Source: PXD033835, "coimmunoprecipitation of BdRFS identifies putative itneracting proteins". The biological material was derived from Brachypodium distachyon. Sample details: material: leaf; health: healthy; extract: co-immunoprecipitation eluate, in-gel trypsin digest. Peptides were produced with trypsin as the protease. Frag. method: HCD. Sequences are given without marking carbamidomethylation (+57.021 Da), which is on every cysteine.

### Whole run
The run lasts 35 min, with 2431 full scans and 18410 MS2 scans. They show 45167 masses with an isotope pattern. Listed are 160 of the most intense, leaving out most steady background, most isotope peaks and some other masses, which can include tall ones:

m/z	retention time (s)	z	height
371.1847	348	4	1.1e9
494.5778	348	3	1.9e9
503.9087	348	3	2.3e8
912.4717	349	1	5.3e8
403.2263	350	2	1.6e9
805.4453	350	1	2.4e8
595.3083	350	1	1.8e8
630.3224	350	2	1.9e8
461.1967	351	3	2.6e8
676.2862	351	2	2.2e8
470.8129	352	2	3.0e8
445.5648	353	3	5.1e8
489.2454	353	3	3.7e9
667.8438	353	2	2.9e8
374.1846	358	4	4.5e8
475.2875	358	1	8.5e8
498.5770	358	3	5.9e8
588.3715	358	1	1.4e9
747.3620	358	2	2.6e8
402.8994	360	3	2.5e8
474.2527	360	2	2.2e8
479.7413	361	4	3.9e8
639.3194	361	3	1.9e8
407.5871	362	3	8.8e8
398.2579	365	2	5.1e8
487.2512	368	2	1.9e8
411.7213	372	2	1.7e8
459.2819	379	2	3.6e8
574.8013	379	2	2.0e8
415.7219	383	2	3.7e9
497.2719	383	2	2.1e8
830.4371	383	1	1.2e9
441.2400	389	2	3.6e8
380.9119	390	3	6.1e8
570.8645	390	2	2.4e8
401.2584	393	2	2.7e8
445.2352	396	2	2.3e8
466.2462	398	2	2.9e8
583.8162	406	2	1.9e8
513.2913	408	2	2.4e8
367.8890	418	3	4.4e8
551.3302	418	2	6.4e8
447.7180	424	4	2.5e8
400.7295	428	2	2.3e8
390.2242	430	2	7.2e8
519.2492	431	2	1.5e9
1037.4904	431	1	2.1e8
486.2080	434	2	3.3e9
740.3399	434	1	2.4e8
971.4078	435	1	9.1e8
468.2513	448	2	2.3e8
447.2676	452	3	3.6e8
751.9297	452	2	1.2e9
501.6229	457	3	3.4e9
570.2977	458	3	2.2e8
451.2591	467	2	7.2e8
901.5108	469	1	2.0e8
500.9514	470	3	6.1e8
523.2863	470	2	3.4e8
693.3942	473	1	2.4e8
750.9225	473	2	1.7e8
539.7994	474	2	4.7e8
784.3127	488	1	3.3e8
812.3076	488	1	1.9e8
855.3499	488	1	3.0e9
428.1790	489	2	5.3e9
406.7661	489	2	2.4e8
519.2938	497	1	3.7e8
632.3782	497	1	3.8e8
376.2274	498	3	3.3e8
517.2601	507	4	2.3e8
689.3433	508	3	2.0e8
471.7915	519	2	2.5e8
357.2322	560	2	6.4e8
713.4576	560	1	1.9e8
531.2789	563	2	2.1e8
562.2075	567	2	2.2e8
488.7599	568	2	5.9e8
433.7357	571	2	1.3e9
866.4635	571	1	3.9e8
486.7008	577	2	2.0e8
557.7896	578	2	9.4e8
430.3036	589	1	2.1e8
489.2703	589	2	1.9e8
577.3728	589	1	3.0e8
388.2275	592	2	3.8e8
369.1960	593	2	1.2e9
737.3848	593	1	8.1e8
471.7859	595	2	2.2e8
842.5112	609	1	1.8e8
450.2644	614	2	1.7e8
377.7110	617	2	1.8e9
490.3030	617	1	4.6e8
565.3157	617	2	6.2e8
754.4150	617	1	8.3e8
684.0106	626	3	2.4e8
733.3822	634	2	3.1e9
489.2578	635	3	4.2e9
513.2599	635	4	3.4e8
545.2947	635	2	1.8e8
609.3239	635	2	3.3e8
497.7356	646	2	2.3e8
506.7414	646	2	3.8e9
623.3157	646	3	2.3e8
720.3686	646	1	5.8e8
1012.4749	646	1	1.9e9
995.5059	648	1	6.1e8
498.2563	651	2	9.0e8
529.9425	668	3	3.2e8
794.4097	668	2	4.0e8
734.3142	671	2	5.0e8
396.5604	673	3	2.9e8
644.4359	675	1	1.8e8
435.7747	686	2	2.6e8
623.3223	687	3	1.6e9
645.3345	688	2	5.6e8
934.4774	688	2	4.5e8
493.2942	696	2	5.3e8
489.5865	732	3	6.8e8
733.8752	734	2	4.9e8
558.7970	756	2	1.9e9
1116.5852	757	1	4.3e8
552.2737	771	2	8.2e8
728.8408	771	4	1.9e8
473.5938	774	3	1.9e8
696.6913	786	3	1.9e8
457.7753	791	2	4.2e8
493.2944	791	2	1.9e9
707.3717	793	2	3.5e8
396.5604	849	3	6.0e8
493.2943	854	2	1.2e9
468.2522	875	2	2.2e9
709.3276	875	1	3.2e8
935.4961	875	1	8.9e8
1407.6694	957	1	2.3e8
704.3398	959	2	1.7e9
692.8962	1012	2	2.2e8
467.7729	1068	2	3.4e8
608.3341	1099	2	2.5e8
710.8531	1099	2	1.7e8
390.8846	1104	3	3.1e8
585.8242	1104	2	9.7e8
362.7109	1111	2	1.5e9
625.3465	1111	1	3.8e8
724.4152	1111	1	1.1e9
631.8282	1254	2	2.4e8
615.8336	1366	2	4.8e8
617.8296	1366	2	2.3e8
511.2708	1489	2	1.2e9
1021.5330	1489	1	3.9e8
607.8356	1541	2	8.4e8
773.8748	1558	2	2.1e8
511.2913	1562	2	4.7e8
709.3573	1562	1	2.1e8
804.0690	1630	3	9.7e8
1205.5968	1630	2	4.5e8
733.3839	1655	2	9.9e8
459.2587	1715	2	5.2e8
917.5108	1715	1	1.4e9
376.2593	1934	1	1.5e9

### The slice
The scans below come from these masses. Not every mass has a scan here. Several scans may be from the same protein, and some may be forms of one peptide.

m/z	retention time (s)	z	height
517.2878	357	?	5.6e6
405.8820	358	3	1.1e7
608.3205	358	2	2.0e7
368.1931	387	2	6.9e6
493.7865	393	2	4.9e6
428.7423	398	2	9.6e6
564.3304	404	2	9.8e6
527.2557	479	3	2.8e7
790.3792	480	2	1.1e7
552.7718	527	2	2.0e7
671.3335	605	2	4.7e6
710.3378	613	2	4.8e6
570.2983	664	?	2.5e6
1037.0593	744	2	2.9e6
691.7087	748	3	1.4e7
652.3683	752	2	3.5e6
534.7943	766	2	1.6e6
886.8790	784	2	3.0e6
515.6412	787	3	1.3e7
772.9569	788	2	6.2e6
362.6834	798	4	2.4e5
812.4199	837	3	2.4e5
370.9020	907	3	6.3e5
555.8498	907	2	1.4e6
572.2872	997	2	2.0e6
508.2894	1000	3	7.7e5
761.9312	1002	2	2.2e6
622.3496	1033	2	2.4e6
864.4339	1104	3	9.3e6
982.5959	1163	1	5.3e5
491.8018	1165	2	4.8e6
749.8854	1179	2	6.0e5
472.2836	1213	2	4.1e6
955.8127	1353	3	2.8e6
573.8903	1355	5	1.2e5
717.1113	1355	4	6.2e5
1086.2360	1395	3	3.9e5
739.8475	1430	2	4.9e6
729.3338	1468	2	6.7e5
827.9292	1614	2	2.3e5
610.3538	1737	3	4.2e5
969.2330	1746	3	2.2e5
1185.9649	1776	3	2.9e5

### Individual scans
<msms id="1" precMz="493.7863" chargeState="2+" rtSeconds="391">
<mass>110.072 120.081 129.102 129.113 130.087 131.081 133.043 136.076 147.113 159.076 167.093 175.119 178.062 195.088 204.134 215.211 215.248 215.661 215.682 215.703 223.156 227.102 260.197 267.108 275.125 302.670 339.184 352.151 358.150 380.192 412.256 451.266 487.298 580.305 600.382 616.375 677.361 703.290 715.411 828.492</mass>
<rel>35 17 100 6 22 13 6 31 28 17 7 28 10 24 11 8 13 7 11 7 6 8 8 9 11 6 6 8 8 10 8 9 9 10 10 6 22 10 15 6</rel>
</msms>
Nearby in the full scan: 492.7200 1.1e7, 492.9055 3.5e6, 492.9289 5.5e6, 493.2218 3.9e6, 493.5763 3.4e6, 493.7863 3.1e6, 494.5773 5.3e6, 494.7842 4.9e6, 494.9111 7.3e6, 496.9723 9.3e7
Proposed sequence: SALDLSKPR
Estimated confidence: confident, 99%
Next best: -
From: Haloacid dehalogenase-like hydrolase family protein (LOC100846410, I1HRC4)
Ion assignments:
immonium R	129.113
a2	131.081
b2	159.076
y1	175.119
y4	487.298
y5	600.382
y7	828.492

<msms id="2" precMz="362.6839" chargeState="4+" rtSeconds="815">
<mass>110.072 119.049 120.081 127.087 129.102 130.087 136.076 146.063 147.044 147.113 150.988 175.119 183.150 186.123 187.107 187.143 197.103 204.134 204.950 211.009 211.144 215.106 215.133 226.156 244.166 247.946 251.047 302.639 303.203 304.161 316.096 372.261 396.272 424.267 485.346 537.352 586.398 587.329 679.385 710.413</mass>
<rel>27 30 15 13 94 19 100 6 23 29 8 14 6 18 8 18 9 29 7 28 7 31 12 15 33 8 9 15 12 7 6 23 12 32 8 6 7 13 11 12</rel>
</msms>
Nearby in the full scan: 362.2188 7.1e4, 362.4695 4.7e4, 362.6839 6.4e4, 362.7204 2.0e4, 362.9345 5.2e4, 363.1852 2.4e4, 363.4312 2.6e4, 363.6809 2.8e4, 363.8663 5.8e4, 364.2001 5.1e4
Proposed sequence: not identified

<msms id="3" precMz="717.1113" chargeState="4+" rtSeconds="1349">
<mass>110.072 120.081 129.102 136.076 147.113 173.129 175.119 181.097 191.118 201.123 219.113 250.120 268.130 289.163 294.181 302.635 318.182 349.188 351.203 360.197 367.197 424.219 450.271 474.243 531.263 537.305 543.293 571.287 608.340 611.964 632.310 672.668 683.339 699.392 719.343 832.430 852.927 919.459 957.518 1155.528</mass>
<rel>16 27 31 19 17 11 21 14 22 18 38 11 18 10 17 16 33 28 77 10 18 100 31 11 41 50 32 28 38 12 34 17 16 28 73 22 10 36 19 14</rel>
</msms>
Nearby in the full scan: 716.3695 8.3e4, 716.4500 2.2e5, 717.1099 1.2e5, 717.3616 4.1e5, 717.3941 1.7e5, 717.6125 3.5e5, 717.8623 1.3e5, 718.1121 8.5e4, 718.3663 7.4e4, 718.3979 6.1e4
Proposed sequence: AFVVHELEDDLGKGGHELSLSTGNAGGR
Estimated confidence: confident, 99%
Next best: -
From: Superoxide dismutase [Cu-Zn] (LOC100831056, I1I9J4)
Ion assignments:
immonium H	110.072
immonium F	120.081
int. LS-CO	173.129
y1	175.119
a2	191.118
int. LS	201.123
b2	219.113
y3	289.163
b3	318.182
y4	360.197
y5	474.243
y6	531.263
b17^3	611.964
y7	632.310
y8	719.343
y9	832.430
b16^2	852.927
y10	919.459
b10	1155.528

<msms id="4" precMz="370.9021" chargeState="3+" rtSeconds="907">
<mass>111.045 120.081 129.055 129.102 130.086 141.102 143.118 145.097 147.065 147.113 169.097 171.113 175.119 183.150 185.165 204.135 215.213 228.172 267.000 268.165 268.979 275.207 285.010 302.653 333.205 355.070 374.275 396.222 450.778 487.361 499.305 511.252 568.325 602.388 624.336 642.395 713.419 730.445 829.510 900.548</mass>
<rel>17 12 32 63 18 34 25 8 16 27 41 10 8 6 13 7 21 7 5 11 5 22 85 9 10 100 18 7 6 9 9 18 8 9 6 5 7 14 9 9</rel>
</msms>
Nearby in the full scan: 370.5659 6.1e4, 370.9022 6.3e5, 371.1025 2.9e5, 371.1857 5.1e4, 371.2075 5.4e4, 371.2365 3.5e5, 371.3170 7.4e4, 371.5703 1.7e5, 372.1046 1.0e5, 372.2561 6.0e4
Proposed sequence: IPAVQDLVKK
Estimated confidence: confident, 99%
Next best: -
From: Uncharacterized protein (LOC100825296, I1HKJ4)
Ion assignments:
y1-H2O	129.102
y1-NH3	130.086
y1	147.113
a2	183.150
int. PAV	268.165
y2	275.207
y9^3	333.205
y3	374.275
int. PAVQ	396.222
y8^2	450.778
y4	487.361
y9^2	499.305
int. PAVQD	511.252
y5	602.388
b6	624.336
y6-NH3	713.419
y6	730.445
y7	829.510
y8	900.548

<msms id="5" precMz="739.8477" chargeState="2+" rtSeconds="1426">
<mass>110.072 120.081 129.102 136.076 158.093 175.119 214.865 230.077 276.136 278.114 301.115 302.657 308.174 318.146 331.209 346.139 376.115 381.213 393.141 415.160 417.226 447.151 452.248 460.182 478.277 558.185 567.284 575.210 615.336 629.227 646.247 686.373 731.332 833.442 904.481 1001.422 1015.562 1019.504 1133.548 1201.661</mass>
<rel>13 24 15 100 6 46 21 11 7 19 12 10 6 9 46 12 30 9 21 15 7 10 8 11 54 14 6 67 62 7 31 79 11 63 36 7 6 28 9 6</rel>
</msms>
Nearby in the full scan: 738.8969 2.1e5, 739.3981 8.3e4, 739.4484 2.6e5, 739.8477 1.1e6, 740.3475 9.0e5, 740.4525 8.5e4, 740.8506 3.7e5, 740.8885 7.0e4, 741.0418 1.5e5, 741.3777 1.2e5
Proposed sequence: (-17.03)-QAYNDAFAHFGVR
Estimated confidence: confident, 99%
Next best: -
From: Haloacid dehalogenase-like hydrolase domain-containing protein (LOC100823594, A0A0Q3IDY0)
Ion assignments:
immonium H	110.072
immonium F	120.081
immonium Y	136.076
y1-NH3	158.093
y1	175.119
int. ND	230.077
int. YN	278.114
int. NDA	301.115
a3	318.146
y3	331.209
b3	346.139
int. YND	393.141
y7^2	417.226
b4	460.182
y4	478.277
b5-NH3	558.185
y10^2	567.284
b5	575.210
y5	615.336
b6-NH3	629.227
b6	646.247
y6	686.373
precursor-NH3^2	731.332
y7	833.442
y8	904.481
y9	1019.504
y10	1133.548

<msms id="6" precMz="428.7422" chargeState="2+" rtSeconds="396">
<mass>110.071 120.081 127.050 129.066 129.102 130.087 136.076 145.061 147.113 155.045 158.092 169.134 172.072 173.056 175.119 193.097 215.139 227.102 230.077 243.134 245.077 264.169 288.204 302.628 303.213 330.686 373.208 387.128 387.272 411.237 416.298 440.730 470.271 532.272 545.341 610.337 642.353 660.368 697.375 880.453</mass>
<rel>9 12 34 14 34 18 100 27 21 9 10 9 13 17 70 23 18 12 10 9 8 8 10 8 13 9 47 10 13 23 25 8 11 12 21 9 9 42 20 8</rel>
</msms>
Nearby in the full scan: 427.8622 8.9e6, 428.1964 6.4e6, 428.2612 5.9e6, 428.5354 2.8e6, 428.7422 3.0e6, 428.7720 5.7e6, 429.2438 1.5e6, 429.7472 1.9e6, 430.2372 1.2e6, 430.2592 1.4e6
Proposed sequence: LEQIPEK
Estimated confidence: fairly confident, 85%
Next best: -
From: CHL-CPN10 (LOC100828412, I1I6A3)
Ion assignments:
y1-H2O	129.102
y1-NH3	130.087
y1	147.113
a2	215.139
b2	243.134
y3	373.208
Further peaks fit a co-eluting peptide: NGNDGYDEIRK (3+, m/z 427.53): b2 172.072, y2 303.213, y3 416.298, y4 545.341, y5 660.368, y7 880.453

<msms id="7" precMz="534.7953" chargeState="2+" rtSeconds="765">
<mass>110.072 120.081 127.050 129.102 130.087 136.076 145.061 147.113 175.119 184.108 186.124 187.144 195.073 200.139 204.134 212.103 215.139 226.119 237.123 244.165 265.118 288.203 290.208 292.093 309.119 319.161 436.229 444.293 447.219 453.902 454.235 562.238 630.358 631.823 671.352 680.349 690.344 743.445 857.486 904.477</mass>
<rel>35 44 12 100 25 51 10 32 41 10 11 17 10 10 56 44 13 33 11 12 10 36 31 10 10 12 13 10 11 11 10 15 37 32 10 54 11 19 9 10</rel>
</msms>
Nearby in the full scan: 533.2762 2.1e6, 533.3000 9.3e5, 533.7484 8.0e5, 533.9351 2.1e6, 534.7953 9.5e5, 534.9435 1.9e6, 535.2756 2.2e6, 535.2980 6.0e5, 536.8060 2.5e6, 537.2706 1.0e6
Proposed sequence: NPNLGEVVAR
Estimated confidence: confident, 99%
Next best: -
From: PDZ domain-containing protein (LOC100821363, A0A0Q3E9C1)
Ion assignments:
y1	175.119
a2	184.108
b2	212.103
b3-NH3	309.119
y4	444.293
y6	630.358
y7	743.445
y8	857.486
Further peaks fit a co-eluting peptide: GSVPPNFTLKDQDGK (3+, m/z 534.94): b2 145.061, y1 147.113, y2 204.134, y3 319.161, y4 447.219, y6 690.344, y8 904.477

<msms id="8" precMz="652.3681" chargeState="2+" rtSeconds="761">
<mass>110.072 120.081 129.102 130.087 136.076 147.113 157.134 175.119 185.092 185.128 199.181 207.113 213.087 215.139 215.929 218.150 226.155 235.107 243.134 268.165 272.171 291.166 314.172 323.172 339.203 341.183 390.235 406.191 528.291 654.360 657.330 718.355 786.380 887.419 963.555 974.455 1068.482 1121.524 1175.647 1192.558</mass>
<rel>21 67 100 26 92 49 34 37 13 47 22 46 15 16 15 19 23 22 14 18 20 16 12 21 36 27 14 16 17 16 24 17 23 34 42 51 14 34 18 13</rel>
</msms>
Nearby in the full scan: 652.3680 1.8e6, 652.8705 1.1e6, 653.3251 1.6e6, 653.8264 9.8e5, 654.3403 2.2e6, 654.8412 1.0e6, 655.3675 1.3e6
Proposed sequence: KPDPSIYITAAK
Estimated confidence: confident, 99%
Next best: -
From: Haloacid dehalogenase-like hydrolase domain-containing protein (LOC100823594, A0A0Q3IDY0)
Ion assignments:
y1-H2O	129.102
y1-NH3	130.087
immonium Y	136.076
y1	147.113
y2	218.150
b2	226.155
b3-H2O	323.172
b3	341.183
y4	390.235
y9	963.555

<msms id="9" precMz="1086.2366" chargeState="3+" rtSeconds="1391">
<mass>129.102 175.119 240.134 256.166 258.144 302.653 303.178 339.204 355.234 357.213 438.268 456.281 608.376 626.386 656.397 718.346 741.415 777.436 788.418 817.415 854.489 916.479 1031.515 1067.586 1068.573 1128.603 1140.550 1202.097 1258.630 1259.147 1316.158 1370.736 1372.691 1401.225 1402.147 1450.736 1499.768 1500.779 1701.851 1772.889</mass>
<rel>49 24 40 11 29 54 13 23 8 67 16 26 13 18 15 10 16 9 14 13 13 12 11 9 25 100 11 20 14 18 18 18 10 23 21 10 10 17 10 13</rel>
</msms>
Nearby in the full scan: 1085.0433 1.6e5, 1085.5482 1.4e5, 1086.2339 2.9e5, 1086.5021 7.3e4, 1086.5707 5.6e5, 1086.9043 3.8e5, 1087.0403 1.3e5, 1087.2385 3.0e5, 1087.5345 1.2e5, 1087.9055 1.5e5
Proposed sequence: EKVVGIDLGTTNSAVAAMEGGKPTIVTNAEGAR
Estimated confidence: confident, 99%
Next best: -
From: Uncharacterized protein (LOC100825296, I1HKJ4)
Ion assignments:
y1	175.119
b2-H2O	240.134
int. VVG	256.166
b2	258.144
y3	303.178
b3-H2O	339.204
b3	357.213
b4-H2O	438.268
b4	456.281
b6-H2O	608.376
b6	626.386
y7	718.346
b7	741.415
y8	817.415
b8	854.489
y11	1128.603
y25^2	1202.097
y26^2	1258.630
y27^2	1316.158
y14	1370.736
y28^2	1372.691
y29^2	1401.225
y30^2	1450.736
y15	1499.768
y15 M+1	1500.779
y17	1701.851
y18	1772.889

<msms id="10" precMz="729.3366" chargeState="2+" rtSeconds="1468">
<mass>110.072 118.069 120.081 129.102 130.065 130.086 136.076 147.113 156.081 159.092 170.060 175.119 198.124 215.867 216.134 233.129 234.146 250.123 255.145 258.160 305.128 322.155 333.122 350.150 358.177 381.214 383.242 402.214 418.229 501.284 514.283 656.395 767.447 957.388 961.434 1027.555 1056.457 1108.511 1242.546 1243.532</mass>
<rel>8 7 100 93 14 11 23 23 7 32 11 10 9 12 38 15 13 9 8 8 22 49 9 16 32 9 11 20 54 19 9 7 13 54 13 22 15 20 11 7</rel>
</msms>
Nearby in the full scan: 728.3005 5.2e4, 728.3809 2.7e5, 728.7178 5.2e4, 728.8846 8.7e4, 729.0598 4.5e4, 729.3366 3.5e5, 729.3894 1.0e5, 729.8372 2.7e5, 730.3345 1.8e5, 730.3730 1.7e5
Proposed sequence: WYFGENGWPSSK
Estimated confidence: fairly confident, 90%
Next best: -
From: Haloacid dehalogenase-like hydrolase domain-containing protein (LOC100823594, A0A0Q3IDY0)
Ion assignments:
immonium F	120.081
y1-H2O	129.102
y1-NH3	130.086
immonium Y	136.076
y1	147.113
immonium W	159.092
y2-H2O	216.134
y2	234.146
a2	322.155
b2	350.150
y4	418.229
y9	961.434
y10	1108.511

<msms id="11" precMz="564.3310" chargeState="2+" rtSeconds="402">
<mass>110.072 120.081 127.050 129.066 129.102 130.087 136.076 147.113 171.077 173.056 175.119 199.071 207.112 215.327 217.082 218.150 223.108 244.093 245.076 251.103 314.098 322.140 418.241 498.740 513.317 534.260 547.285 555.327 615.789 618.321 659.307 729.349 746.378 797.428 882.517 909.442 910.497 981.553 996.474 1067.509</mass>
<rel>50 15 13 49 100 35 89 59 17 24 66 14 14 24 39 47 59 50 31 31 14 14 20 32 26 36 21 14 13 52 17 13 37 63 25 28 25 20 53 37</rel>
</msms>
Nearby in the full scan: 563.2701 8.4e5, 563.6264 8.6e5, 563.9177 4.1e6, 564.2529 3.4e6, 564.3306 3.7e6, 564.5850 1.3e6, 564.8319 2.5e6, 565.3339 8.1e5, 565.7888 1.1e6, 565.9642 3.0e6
Proposed sequence: AGDRLVGQIAK
Estimated confidence: leaning, 75%
Next best: GGERLVGQIAK, doubtful, 25%
More than one peptide fits the precursor and some of the fragments.
From: Uncharacterized protein (LOC100825296, I1HKJ4), if the peptide is right
Ion assignments, assuming the first:
b2	129.066
y1-H2O	129.102
y1-NH3	130.087
y1	147.113
y2	218.150
b3	244.093
precursor-H2O^2	555.327
b8	797.428
b10	981.553

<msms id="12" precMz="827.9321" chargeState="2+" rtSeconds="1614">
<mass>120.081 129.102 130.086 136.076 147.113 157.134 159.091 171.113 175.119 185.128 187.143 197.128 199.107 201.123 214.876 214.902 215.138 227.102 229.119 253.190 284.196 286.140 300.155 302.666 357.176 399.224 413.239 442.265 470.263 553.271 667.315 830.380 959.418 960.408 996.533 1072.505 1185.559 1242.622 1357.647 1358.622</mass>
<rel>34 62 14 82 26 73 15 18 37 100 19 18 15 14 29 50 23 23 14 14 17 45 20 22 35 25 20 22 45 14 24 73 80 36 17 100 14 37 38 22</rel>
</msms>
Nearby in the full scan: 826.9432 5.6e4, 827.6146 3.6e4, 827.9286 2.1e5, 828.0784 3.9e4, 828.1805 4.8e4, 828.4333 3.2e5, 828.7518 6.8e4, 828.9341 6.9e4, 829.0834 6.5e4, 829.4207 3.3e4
Proposed sequence: IALDGLLEYNYNTR
Estimated confidence: confident, 99%
Next best: -
From: Haloacid dehalogenase-like hydrolase family protein (LOC100846410, I1HRC4)
Ion assignments:
immonium Y	136.076
a2	157.134
int. GL	171.113
y1	175.119
b2	185.128
int. LD-CO	201.123
int. LD	229.119
int. GLL	284.196
int. LDG	286.140
int. ALD	300.155
int. ALDG	357.176
int. LDGL	399.224
b4	413.239
a5	442.265
b5	470.263
y4	553.271
y5	667.315
y6	830.380
y7	959.418
y8	1072.505
y10	1242.622
y11	1357.647

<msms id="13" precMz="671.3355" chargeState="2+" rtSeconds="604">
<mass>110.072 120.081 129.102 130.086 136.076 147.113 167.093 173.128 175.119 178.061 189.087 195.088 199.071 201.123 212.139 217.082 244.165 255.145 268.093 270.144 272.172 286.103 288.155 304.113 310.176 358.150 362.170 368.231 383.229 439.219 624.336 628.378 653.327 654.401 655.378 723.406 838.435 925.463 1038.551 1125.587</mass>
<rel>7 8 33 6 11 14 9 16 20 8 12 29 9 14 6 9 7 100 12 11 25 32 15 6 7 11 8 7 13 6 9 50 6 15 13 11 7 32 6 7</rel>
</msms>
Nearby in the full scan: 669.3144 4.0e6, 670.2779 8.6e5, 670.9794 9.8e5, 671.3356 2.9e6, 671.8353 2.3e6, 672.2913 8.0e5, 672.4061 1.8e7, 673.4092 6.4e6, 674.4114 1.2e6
Proposed sequence: DTSISDVGKYEK
Estimated confidence: confident, 99%
Next best: -
From: Haloacid dehalogenase-like hydrolase family protein (LOC100846410, I1HRC4)
Ion assignments:
y1-H2O	129.102
y1-NH3	130.086
immonium Y	136.076
y1	147.113
a2	189.087
b2-H2O	199.071
b2	217.082
int. SIS-H2O	270.144
b3-H2O	286.103
int. SIS	288.155
b3	304.113
y3	439.219
y5	624.336
y6	723.406
y7	838.435
y8	925.463
y9	1038.551
y10	1125.587

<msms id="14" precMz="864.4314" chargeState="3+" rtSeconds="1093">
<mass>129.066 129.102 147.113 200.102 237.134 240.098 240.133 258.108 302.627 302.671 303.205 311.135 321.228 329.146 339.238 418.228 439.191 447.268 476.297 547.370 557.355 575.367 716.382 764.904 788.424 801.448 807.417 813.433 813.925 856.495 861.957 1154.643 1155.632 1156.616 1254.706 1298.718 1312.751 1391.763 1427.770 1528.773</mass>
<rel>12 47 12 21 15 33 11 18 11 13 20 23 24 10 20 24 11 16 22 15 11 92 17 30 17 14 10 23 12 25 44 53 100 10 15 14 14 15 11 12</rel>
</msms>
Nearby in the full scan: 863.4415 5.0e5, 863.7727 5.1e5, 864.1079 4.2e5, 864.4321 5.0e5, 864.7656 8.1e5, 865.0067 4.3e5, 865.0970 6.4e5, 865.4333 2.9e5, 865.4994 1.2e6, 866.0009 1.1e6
Proposed sequence: EQAQEDPAPPPPPKESEIELYAR
Estimated confidence: fairly confident, 90%
Next best: -
From: Haloacid dehalogenase-like hydrolase family protein (LOC100846410, I1HRC4)
Ion assignments:
b2-H2O	240.098
b2	258.108
b3-H2O	311.135
b3	329.146
b4-H2O	439.191
y12^2	716.382
y13^2	764.904
y14^2	813.433
y15^2	861.957
Further peaks fit a co-eluting peptide: KPIHVPIEVGEINGVK (2+, m/z 865.00): y1 147.113, y3 303.205, b3 339.238, b4 476.297, b5 575.367, y11 1154.643

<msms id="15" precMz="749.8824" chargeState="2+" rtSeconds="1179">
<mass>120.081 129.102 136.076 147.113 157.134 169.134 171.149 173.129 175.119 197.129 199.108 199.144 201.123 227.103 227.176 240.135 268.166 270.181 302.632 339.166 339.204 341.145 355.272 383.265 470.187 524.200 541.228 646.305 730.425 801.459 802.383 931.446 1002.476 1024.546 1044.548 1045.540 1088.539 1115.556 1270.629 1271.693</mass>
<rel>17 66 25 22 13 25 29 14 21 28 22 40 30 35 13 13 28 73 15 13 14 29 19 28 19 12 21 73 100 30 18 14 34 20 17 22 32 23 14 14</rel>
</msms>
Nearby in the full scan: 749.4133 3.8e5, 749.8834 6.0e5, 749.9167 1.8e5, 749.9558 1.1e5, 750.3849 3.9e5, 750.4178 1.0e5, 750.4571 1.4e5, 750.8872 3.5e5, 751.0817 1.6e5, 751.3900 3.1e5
Proposed sequence: EVPENEAPPTFLR
Estimated confidence: fairly confident, 90%
Next best: -
From: Oxygen-dependent coproporphyrinogen-III oxidase, chloroplastic (LOC100832294, I1J1N0)
Ion assignments:
immonium F	120.081
y1	175.119
a2	201.123
int. PEN	341.145
int. PENE	470.187
int. PENEA	541.228
y6	730.425
y7	801.459
y9	1044.548
Further peaks fit a co-eluting peptide: VVAIIAEGVPESDAK (2+, m/z 749.42): y1 147.113, b2 199.144, b3 270.181, b4 383.265, y6 646.305, y10 1002.476, y11 1115.556

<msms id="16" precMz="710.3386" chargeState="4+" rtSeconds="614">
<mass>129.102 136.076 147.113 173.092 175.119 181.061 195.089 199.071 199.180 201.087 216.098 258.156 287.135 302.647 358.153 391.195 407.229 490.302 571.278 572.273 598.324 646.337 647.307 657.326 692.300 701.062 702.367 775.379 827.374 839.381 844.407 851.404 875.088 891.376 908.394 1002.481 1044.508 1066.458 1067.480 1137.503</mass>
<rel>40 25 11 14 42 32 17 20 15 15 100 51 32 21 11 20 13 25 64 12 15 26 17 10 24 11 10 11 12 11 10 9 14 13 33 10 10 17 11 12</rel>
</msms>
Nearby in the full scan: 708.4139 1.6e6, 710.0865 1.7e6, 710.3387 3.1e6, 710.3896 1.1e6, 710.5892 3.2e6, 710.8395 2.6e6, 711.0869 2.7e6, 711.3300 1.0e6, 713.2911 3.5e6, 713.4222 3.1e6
Proposed sequence: not identified

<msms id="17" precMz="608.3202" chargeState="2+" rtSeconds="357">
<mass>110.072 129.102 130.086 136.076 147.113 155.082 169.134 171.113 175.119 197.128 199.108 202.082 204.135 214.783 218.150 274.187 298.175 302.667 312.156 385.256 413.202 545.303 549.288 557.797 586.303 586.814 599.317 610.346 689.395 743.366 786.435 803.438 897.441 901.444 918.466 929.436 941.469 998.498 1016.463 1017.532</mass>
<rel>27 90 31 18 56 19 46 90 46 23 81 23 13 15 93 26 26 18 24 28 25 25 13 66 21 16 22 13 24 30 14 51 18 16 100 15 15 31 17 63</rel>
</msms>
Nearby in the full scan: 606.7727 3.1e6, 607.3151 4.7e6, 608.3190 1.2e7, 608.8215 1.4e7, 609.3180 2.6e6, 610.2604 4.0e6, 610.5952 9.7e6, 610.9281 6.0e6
Proposed sequence: TPVDNSLRDAK
Estimated confidence: confident, 99%
Next best: -
From: Uncharacterized protein (LOC100825296, I1HKJ4)
Ion assignments:
y1-H2O	129.102
y1-NH3	130.086
y1	147.113
int. PV-CO	169.134
a2	171.113
int. PV	197.128
b2	199.108
y2	218.150
b3	298.175
int. PVD	312.156
b4	413.202
y10-NH3^2	549.288
y10^2	557.797
precursor-H2O^2	599.317
y6	689.395
y7	803.438
y8-NH3	901.444
y8	918.466
b9	998.498
y9	1017.532
Further peaks fit a co-eluting peptide: SNSGEGGEDPIR (2+, m/z 609.27): y1 175.119, b2 202.082, y3 385.256, y7 743.366, y9 929.436, y10 1016.463

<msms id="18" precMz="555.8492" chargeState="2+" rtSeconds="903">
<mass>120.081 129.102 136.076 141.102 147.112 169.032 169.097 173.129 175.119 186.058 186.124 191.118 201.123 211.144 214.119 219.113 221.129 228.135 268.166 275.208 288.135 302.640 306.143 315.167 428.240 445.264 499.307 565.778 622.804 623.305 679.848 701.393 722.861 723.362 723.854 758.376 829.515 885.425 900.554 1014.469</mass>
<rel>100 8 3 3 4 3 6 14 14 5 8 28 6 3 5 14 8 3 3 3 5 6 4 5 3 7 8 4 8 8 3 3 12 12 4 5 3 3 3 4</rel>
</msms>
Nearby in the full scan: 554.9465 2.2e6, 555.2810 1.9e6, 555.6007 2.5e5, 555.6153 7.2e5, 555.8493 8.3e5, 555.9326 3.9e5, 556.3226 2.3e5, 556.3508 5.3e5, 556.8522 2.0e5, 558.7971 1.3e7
The same neutral mass as scan 4, in a different charge state and at about the same time. Recurring here: that scan's y1, y2, y7, y8 and y9^2.
Proposed sequence: IPAVQDLVKK
Estimated confidence: fairly confident, 90%
Next best: -
From: Uncharacterized protein (LOC100825296, I1HKJ4)
Ion assignments:
y1-H2O	129.102
y1	147.112
b2	211.144
y2	275.208
y9^2	499.307
y7	829.515
y8	900.554

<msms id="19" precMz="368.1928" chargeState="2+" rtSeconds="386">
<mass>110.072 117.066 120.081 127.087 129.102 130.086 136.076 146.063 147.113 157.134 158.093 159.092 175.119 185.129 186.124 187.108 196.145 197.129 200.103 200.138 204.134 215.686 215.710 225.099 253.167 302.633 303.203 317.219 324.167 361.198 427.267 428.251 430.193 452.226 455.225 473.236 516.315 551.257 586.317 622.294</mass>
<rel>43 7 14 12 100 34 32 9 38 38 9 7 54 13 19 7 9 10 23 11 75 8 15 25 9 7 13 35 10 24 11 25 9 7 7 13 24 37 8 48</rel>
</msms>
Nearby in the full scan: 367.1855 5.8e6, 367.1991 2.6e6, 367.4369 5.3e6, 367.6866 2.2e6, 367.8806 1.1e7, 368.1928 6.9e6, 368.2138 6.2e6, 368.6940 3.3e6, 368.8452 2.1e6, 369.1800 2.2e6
Proposed sequence: LAGGFN(+0.98)R
Estimated confidence: fairly confident, 95%
Next best: -
From: Clu domain-containing protein (LOC100825002, I1IDE0)
Ion assignments:
immonium F	120.081
a2	157.134
y1-NH3	158.093
y1	175.119
b2	185.129
y5	551.257
y6	622.294

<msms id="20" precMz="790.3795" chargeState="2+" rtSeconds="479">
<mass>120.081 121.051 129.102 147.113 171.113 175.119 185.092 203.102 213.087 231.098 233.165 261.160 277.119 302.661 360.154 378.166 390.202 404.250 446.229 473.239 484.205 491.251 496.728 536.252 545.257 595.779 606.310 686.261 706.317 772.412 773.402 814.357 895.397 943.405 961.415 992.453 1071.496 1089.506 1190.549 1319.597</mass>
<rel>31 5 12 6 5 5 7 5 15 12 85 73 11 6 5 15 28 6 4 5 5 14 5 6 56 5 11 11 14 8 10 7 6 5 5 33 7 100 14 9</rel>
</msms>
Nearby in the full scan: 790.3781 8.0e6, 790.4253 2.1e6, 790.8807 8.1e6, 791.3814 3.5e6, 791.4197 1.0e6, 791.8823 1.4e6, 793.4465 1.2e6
Proposed sequence: LFETPPSSDSDKEK
Estimated confidence: confident, 99%
Next best: -
From: Haloacid dehalogenase-like hydrolase domain-containing protein (LOC100823594, A0A0Q3IDY0)
Ion assignments:
immonium F	120.081
y1-H2O	129.102
y1	147.113
int. PS	185.092
int. ET-CO	203.102
int. ET-H2O	213.087
int. ET	231.098
a2	233.165
b2	261.160
int. FE	277.119
int. FET-H2O	360.154
int. FET	378.166
b3	390.202
y3	404.250
b4-H2O	473.239
int. PPSSD	484.205
b4	491.251
y9^2	496.728
y10-H2O^2	536.252
y10^2	545.257
y11^2	595.779
y5	606.310
y8	895.397
y9	992.453
y10-H2O	1071.496
y10	1089.506
y11	1190.549
y12	1319.597

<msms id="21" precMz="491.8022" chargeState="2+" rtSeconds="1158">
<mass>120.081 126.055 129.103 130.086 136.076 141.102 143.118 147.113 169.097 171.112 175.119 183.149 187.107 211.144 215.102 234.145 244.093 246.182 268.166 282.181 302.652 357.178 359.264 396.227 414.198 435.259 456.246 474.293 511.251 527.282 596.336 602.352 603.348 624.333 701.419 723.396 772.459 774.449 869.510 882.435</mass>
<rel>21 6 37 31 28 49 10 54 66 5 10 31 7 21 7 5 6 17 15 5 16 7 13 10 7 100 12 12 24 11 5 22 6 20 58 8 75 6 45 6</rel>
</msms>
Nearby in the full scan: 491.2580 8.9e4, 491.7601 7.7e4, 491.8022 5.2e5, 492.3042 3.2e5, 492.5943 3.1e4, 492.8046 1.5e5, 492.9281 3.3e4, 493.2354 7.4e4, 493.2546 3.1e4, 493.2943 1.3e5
Compared with scan 18, this peptide measures about 128.09 Da lighter. Recurring here: scan 18's b2 and y1. Shifted by that mass, divided by the ion's charge: scan 18's y7 to 701.419 (y6 here), y8 to 772.459 (y7 here), y9^2 to 435.259 (y8^2 here).
Proposed sequence: IPAVQDLVK
Estimated confidence: confident, 99%
Next best: -
From: Uncharacterized protein (LOC100825296, I1HKJ4)
Ion assignments:
y1-H2O	129.103
y1-NH3	130.086
int. PA-CO	141.102
int. AV-CO	143.118
y1	147.113
int. PA	169.097
int. AV	171.112
a2	183.149
b2	211.144
int. QD	244.093
y2	246.182
int. PAV	268.166
b3	282.181
int. QDL	357.178
y3	359.264
int. PAVQ	396.227
int. AVQD	414.198
y8^2	435.259
int. VQDL	456.246
y4	474.293
int. PAVQD	511.251
y5	602.352
b6	624.333
y6	701.419
y7	772.459
y8	869.510

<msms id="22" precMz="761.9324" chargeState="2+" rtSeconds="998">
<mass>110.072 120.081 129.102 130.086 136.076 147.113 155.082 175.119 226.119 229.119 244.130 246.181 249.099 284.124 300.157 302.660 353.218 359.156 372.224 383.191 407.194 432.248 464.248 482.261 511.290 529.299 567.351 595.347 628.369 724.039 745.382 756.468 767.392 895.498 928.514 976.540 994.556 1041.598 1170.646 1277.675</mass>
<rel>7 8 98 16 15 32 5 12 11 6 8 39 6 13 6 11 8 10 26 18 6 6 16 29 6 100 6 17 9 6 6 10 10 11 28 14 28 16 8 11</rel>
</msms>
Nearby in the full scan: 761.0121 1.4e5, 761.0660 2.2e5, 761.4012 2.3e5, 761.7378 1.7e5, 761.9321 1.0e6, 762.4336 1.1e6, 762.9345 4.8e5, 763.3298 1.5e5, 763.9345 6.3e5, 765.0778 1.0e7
Proposed sequence: (-17.03)-QLKELGDKVPGEVK
Estimated confidence: confident, 99%
Next best: -
From: Uncharacterized protein (LOC100825296, I1HKJ4)
Ion assignments:
y1-H2O	129.102
y1-NH3	130.086
y1	147.113
int. PG	155.082
int. EV	229.119
int. DK	244.130
y2	246.181
int. PGE	284.124
int. ELG	300.157
b3	353.218
int. VPGE	383.191
y4	432.248
b4-H2O	464.248
b4	482.261
y5-H2O	511.290
y5	529.299
a5	567.351
b5	595.347
y6	628.369
y7	756.468
b7	767.392
b8	895.498
y9	928.514
b9-H2O	976.540
b9	994.556
y10	1041.598
y11	1170.646
b12	1277.675

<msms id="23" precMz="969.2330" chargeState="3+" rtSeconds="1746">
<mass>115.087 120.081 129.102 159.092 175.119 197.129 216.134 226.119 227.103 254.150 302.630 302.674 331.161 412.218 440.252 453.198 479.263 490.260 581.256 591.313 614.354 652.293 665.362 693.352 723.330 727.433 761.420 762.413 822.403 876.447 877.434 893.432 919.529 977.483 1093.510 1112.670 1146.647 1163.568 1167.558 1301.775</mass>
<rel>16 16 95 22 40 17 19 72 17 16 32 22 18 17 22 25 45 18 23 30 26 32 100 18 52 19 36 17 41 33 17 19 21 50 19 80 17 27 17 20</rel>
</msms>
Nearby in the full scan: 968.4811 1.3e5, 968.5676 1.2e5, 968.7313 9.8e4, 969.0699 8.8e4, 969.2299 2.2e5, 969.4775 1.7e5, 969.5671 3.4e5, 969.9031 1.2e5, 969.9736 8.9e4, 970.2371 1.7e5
Proposed sequence: SKDLAVLQVDAPSDLLKPIIVGQSSALK
Estimated confidence: tentative, 60%
Next best: -
From: PDZ domain-containing protein (LOC100821363, A0A0Q3E9C1), if the peptide is right
Ion assignments:
y1-H2O	129.102
b2	216.134
b3	331.161
b6	614.354
b7	727.433
y11	1112.670
y22^2	1146.647

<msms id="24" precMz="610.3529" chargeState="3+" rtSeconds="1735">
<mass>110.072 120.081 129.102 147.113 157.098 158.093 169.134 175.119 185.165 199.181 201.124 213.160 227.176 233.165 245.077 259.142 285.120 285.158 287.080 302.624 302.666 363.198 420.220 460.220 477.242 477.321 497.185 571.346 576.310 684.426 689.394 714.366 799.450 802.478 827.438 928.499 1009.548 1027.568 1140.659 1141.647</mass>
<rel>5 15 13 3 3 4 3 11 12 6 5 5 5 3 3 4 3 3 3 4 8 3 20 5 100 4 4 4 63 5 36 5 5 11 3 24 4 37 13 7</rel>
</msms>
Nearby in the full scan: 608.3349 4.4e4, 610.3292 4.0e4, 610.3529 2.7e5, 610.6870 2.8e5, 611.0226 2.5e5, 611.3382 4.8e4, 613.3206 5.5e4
Proposed sequence: LSLKEIDEVILVGGSTR
Estimated confidence: confident, 99%
Next best: -
From: Uncharacterized protein (LOC100825296, I1HKJ4)
Ion assignments:
int. VG-CO	129.102
int. VG	157.098
y1-NH3	158.093
y1	175.119
int. VI-CO	185.165
int. IL-CO	199.181
b2	201.124
int. VI	213.160
int. IL	227.176
int. DE	245.077
y2-NH3	259.142
y3	363.198
y4	420.220
y5-NH3	460.220
y5	477.242
b5	571.346
y6	576.310
b6	684.426
y7	689.394
b7	799.450
y8	802.478
b8	928.499
b9-H2O	1009.548
b9	1027.568
b10	1140.659

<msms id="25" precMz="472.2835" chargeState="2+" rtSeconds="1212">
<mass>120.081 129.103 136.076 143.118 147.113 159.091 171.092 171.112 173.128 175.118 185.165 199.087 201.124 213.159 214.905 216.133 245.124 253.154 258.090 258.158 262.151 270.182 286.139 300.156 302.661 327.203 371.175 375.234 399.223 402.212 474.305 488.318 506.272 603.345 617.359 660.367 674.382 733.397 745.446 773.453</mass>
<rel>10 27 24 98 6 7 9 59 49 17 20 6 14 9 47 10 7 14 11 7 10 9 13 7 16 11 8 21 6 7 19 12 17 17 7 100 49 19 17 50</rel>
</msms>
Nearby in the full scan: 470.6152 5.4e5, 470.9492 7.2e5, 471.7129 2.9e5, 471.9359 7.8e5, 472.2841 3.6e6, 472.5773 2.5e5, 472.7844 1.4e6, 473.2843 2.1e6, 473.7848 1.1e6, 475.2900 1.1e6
Proposed sequence: GLVGEIISR
Estimated confidence: fairly confident, 85%
Next best: GLIGEVISR, doubtful, 10%
More than one peptide fits the precursor and some of the fragments.
From: Nucleoside diphosphate kinase (NDPK3, V9NBF3)
Ion assignments, assuming the first:
a2	143.118
b2	171.112
int. IS-CO	173.128
y1	175.118
int. LV-CO	185.165
int. IS	201.124
int. LV	213.159
y2-NH3	245.124
y2	262.151
b3	270.182
int. VGE	286.139
int. GEI	300.156
b4	327.203
y3	375.234
int. LVGE	399.223
y4	488.318
y5	617.359
y6	674.382
y7	773.453

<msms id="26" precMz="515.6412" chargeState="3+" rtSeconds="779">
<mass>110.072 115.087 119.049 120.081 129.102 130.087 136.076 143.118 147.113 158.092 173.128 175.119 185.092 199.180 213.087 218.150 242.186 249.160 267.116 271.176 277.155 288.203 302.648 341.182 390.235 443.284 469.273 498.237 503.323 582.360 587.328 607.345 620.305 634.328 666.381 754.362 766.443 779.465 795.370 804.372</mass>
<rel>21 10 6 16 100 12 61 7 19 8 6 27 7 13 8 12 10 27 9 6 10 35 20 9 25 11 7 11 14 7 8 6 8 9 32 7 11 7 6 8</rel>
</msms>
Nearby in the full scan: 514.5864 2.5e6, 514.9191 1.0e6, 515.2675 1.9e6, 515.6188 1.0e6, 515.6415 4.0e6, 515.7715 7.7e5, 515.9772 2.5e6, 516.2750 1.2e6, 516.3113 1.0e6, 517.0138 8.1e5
Against scan 8, this peptide measures about 241.18 Da heavier. Shared peaks include that scan's y1, y2 and y4. Moved by the same mass: that scan's b3 to 582.360 (b5 here).
Proposed sequence: LKKPDPSIYITAAK
Estimated confidence: confident, 99%
Next best: -
From: Haloacid dehalogenase-like hydrolase domain-containing protein (LOC100823594, A0A0Q3IDY0)
Ion assignments:
y1-H2O	129.102
y1-NH3	130.087
immonium Y	136.076
y1	147.113
y2	218.150
b2	242.186
y3-H2O	271.176
int. KPD	341.182
y4	390.235
int. KKPD	469.273
y5	503.323
b5	582.360
y6	666.381
b7	766.443
y7	779.465

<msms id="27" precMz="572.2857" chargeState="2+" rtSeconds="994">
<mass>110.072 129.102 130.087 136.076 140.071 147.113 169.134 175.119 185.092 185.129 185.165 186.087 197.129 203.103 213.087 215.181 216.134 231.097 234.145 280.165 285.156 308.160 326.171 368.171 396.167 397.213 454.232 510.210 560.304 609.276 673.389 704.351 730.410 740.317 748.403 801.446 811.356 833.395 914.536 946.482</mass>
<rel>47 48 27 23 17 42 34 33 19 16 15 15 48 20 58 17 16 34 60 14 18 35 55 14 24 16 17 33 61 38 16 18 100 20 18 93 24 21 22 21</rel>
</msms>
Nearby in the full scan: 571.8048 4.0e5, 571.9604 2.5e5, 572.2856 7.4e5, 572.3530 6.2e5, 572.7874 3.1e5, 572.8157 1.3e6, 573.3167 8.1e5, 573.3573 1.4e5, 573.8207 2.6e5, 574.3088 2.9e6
Proposed sequence: (-17.03)-QFHNVMAVSK
Estimated confidence: confident, 99%
Next best: -
From: Phytocyanin domain-containing protein (LOC100839890, A0A0Q3RRH2)
Ion assignments:
immonium H	110.072
y1-H2O	129.102
y1-NH3	130.087
y1	147.113
y2-H2O	216.134
y2	234.145
a3	368.171
b3	396.167
b4	510.210
b5	609.276
b6	740.317
y7	748.403
b7	811.356
Further peaks fit a co-eluting peptide: ETIAGLGENIK (2+, m/z 572.82): b2 231.097, y5 560.304, y6 673.389, y7 730.410, y8 801.446, y9 914.536

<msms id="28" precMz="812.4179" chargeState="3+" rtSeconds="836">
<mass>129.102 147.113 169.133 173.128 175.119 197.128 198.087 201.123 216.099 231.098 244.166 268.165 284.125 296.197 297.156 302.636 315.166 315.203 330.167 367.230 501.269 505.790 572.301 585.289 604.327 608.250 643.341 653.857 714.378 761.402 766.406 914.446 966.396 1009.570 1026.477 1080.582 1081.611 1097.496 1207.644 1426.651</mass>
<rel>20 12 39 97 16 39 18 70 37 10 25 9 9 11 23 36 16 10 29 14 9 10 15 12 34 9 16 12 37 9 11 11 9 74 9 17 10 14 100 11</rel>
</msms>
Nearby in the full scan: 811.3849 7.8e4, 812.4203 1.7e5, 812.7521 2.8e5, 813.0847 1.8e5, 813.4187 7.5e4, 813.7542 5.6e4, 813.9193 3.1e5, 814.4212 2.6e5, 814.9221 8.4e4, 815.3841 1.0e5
Proposed sequence: TVEPTKEEPNTEAPVVAAAEQPK
Estimated confidence: fairly confident, 90%
Next best: -
From: CRAL-TRIO domain-containing protein (LOC100843560, I1HJ52)
Ion assignments:
y1-H2O	129.102
y1	147.113
int. PV-CO	169.133
a2	173.128
int. PV	197.128
int. NT-H2O	198.087
b2	201.123
int. NT	216.099
int. TE	231.098
y2	244.166
int. APV	268.165
int. PVV	296.197
b3	330.167
y4	501.269
y5	572.301
int. PTKEE	585.289
y6	643.341
y7	714.378
y15^2	761.402
b8	914.446
y10	1009.570

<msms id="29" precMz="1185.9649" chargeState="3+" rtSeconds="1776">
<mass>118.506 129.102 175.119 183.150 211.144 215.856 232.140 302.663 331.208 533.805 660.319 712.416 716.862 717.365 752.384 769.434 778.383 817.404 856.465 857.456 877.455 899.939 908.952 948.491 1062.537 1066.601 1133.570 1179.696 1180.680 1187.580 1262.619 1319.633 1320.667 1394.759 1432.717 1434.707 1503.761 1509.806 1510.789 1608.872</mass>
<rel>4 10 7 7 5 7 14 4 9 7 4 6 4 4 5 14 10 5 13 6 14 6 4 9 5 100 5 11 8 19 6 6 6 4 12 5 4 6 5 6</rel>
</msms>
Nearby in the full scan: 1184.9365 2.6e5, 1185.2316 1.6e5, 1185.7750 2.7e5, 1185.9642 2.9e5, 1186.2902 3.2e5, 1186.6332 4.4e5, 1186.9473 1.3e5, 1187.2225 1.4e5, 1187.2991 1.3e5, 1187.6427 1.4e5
Proposed sequence: HAGDLGNIVANAEGIAETTIVDSQIPLSGPNAVVGR
Estimated confidence: fairly confident, 90%
Next best: -
From: Superoxide dismutase [Cu-Zn] (LOC100831056, I1I9J4)
Ion assignments:
y1	175.119
int. IP-CO	183.150
int. IP	211.144
y2	232.140
y3	331.208
y11^2	533.805
b14^2	660.319
y7	712.416
b15^2	716.862
b15^2 M+1	717.365
b16^2	752.384
y8	769.434
b8	778.383
y9	856.465
b9	877.455
b19-H2O^2	908.952
b10	948.491
b11	1062.537
y11	1066.601
b12	1133.570
y12	1179.696
b13	1262.619
b14	1319.633
b15	1432.717
b16	1503.761
y15	1509.806
y16	1608.872

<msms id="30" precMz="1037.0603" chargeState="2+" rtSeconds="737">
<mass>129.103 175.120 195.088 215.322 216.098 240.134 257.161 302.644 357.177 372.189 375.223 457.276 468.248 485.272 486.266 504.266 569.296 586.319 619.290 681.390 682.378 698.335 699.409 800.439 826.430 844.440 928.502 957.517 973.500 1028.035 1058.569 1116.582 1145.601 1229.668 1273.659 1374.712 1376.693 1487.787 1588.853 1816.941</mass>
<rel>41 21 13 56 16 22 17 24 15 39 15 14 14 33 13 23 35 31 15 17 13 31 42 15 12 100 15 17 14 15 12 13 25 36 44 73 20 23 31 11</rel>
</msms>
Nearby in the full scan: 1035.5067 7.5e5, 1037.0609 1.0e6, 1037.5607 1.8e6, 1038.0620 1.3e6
Proposed sequence: KQDITITGASTLPKDEVEK
Estimated confidence: confident, 99%
Next best: -
From: Uncharacterized protein (LOC100825296, I1HKJ4)
Ion assignments:
y1-H2O	129.103
int. GAS	216.098
b2-NH3	240.134
b2	257.161
int. QDI	357.177
b3	372.189
y3	375.223
a4	457.276
b4-NH3	468.248
b4	485.272
y4	504.266
b5-NH3	569.296
b5	586.319
y5	619.290
b6-H2O	681.390
b6-NH3	682.378
int. PKDEVE	698.335
b6	699.409
b7	800.439
y7-H2O	826.430
y7	844.440
b9	928.502
y8	957.517
precursor-H2O^2	1028.035
y9	1058.569
b11	1116.582
y10	1145.601
b12	1229.668
y12	1273.659
y13	1374.712
y14	1487.787
y15	1588.853
y17	1816.941

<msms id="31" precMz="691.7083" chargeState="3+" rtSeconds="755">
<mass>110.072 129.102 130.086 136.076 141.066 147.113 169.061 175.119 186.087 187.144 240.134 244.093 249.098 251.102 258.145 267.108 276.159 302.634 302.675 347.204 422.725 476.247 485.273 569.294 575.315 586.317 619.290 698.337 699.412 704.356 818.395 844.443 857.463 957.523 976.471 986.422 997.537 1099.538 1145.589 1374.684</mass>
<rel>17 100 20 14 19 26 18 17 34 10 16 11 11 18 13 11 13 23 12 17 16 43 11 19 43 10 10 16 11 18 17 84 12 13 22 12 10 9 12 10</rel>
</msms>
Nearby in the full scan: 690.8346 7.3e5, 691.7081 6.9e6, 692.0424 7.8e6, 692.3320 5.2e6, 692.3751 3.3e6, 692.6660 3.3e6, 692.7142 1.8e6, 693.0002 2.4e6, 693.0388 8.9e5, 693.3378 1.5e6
The same neutral mass as scan 30, in a different charge state and at about the same time. The peaks in common include that scan's b4, b5, b6, y5, y7, y8, y10 and y13.
Proposed sequence: KQDITITGASTLPKDEVEK
Estimated confidence: confident, 99%
Next best: -
From: Uncharacterized protein (LOC100825296, I1HKJ4)
Ion assignments:
y1-H2O	129.102
y1-NH3	130.086
y1	147.113
b2-NH3	240.134
y2-H2O	258.145
y2	276.159
y7^2	422.725
b4	485.273
b5-NH3	569.294
b5	586.317
y5	619.290
int. PKDEVE	698.337
b6	699.412
y7	844.443
b8	857.463
y8	957.523
b10-H2O	997.537
y10	1145.589
y13	1374.684

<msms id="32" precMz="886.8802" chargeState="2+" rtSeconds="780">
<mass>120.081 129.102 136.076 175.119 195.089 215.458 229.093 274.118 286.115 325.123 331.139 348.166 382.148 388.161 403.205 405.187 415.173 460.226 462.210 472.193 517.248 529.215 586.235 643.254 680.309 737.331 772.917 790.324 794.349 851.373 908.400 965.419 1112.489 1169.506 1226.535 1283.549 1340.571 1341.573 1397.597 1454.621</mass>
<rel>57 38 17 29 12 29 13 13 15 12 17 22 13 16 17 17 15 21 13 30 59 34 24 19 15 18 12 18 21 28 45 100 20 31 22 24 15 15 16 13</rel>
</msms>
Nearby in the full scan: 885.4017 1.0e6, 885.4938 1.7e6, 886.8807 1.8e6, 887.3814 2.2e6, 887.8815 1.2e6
Proposed sequence: GGFGGGGGGGFGGGGGYGGGGGGR
Estimated confidence: confident, 99%
Next best: -
From: RRM domain-containing protein (LOC100840808, I1HUJ9)
Ion assignments:
immonium F	120.081
immonium Y	136.076
y1	175.119
int. GGGG	229.093
y5	403.205
b6-H2O	415.173
y6	460.226
b7-H2O	472.193
y7	517.248
b8-H2O	529.215
b9-H2O	586.235
b10-H2O	643.254
y8	680.309
y9	737.331
b11-H2O	790.324
y10	794.349
y11	851.373
y12	908.400
y13	965.419
y14	1112.489
y15	1169.506
y16	1226.535
y17	1283.549
y18	1340.571
y18 M+1	1341.573
y19	1397.597
y20	1454.621

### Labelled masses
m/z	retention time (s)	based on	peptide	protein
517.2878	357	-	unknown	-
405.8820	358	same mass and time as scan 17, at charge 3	TPVDNSLRDAK	Uncharacterized protein (I1HKJ4)
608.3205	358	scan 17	TPVDNSLRDAK	Uncharacterized protein (I1HKJ4)
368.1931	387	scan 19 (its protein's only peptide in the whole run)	LAGGFN(+0.98)R	Clu domain-containing protein (I1IDE0) (rests on one peptide)
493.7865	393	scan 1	SALDLSKPR	Haloacid dehalogenase-like hydrolase family protein (I1HRC4)
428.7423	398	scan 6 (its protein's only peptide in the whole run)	LEQIPEK	CHL-CPN10 (I1I6A3) (rests on one peptide)
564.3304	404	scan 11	AGDRLVGQIAK (uncertain)	Uncharacterized protein (I1HKJ4), if the peptide is right
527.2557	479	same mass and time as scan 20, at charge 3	LFETPPSSDSDKEK	Haloacid dehalogenase-like hydrolase domain-containing protein (A0A0Q3IDY0)
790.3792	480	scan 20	LFETPPSSDSDKEK	Haloacid dehalogenase-like hydrolase domain-containing protein (A0A0Q3IDY0)
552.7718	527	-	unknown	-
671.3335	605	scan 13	DTSISDVGKYEK	Haloacid dehalogenase-like hydrolase family protein (I1HRC4)
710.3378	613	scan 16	unknown	-
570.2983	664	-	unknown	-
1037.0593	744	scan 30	KQDITITGASTLPKDEVEK	Uncharacterized protein (I1HKJ4)
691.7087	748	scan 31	KQDITITGASTLPKDEVEK	Uncharacterized protein (I1HKJ4)
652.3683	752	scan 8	KPDPSIYITAAK	Haloacid dehalogenase-like hydrolase domain-containing protein (A0A0Q3IDY0)
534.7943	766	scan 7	NPNLGEVVAR	PDZ domain-containing protein (A0A0Q3E9C1)
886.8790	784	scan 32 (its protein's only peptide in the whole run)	GGFGGGGGGGFGGGGGYGGGGGGR	RRM domain-containing protein (I1HUJ9) (rests on one peptide)
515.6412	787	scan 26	LKKPDPSIYITAAK	Haloacid dehalogenase-like hydrolase domain-containing protein (A0A0Q3IDY0)
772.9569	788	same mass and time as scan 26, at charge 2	LKKPDPSIYITAAK	Haloacid dehalogenase-like hydrolase domain-containing protein (A0A0Q3IDY0)
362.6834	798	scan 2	unknown	-
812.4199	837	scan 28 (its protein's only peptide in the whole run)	TVEPTKEEPNTEAPVVAAAEQPK	CRAL-TRIO domain-containing protein (I1HJ52) (rests on one peptide)
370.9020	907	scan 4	IPAVQDLVKK	Uncharacterized protein (I1HKJ4)
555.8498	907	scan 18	IPAVQDLVKK	Uncharacterized protein (I1HKJ4)
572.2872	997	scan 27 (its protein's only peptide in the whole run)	(-17.03)-QFHNVMAVSK	Phytocyanin domain-containing protein (A0A0Q3RRH2) (rests on one peptide)
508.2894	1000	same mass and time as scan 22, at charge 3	(-17.03)-QLKELGDKVPGEVK	Uncharacterized protein (I1HKJ4)
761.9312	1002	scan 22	(-17.03)-QLKELGDKVPGEVK	Uncharacterized protein (I1HKJ4)
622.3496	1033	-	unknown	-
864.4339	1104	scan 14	EQAQEDPAPPPPPKESEIELYAR	Haloacid dehalogenase-like hydrolase family protein (I1HRC4)
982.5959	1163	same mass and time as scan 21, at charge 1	IPAVQDLVK	Uncharacterized protein (I1HKJ4)
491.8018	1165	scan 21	IPAVQDLVK	Uncharacterized protein (I1HKJ4)
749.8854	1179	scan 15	EVPENEAPPTFLR	Oxygen-dependent coproporphyrinogen-III oxidase, chloroplastic (I1J1N0)
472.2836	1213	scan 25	GLVGEIISR	NDPK3
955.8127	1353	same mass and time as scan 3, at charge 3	AFVVHELEDDLGKGGHELSLSTGNAGGR	Superoxide dismutase [Cu-Zn] (I1I9J4)
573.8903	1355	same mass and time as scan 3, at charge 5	AFVVHELEDDLGKGGHELSLSTGNAGGR	Superoxide dismutase [Cu-Zn] (I1I9J4)
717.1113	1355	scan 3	AFVVHELEDDLGKGGHELSLSTGNAGGR	Superoxide dismutase [Cu-Zn] (I1I9J4)
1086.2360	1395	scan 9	EKVVGIDLGTTNSAVAAMEGGKPTIVTNAEGAR	Uncharacterized protein (I1HKJ4)
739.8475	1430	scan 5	(-17.03)-QAYNDAFAHFGVR	Haloacid dehalogenase-like hydrolase domain-containing protein (A0A0Q3IDY0)
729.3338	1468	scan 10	WYFGENGWPSSK	Haloacid dehalogenase-like hydrolase domain-containing protein (A0A0Q3IDY0)
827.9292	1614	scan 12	IALDGLLEYNYNTR	Haloacid dehalogenase-like hydrolase family protein (I1HRC4)
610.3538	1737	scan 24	LSLKEIDEVILVGGSTR	Uncharacterized protein (I1HKJ4)
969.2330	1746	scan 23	SKDLAVLQVDAPSDLLKPIIVGQSSALK (uncertain)	PDZ domain-containing protein (A0A0Q3E9C1), if the peptide is right
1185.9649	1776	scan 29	HAGDLGNIVANAEGIAETTIVDSQIPLSGPNAVVGR	Superoxide dismutase [Cu-Zn] (I1I9J4)

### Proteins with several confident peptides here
- Scans 1, 12, 13 and 14: 4 peptides of Haloacid dehalogenase-like hydrolase family protein (LOC100846410, I1HRC4). These scans cover residues 88-110, 140-165 and 283-291 of its 588 residues.
- Scans 3 and 29: 2 peptides of Superoxide dismutase [Cu-Zn] (LOC100831056, I1I9J4). These scans cover residues 130-193 of its 204 residues.
- Scans 4, 9, 17, 18, 21, 22, 24, 30 and 31: 7 peptides of Uncharacterized protein (LOC100825296, I1HKJ4). These scans cover residues 47-79, 358-395, 536-554 and 589-602 of its 684 residues. Scan 11 may belong here too.
- Scans 5, 8, 10, 20 and 26: 5 peptides of Haloacid dehalogenase-like hydrolase domain-containing protein (LOC100823594, A0A0Q3IDY0). These scans cover residues 84-96, 128-153 and 233-246 of its 317 residues.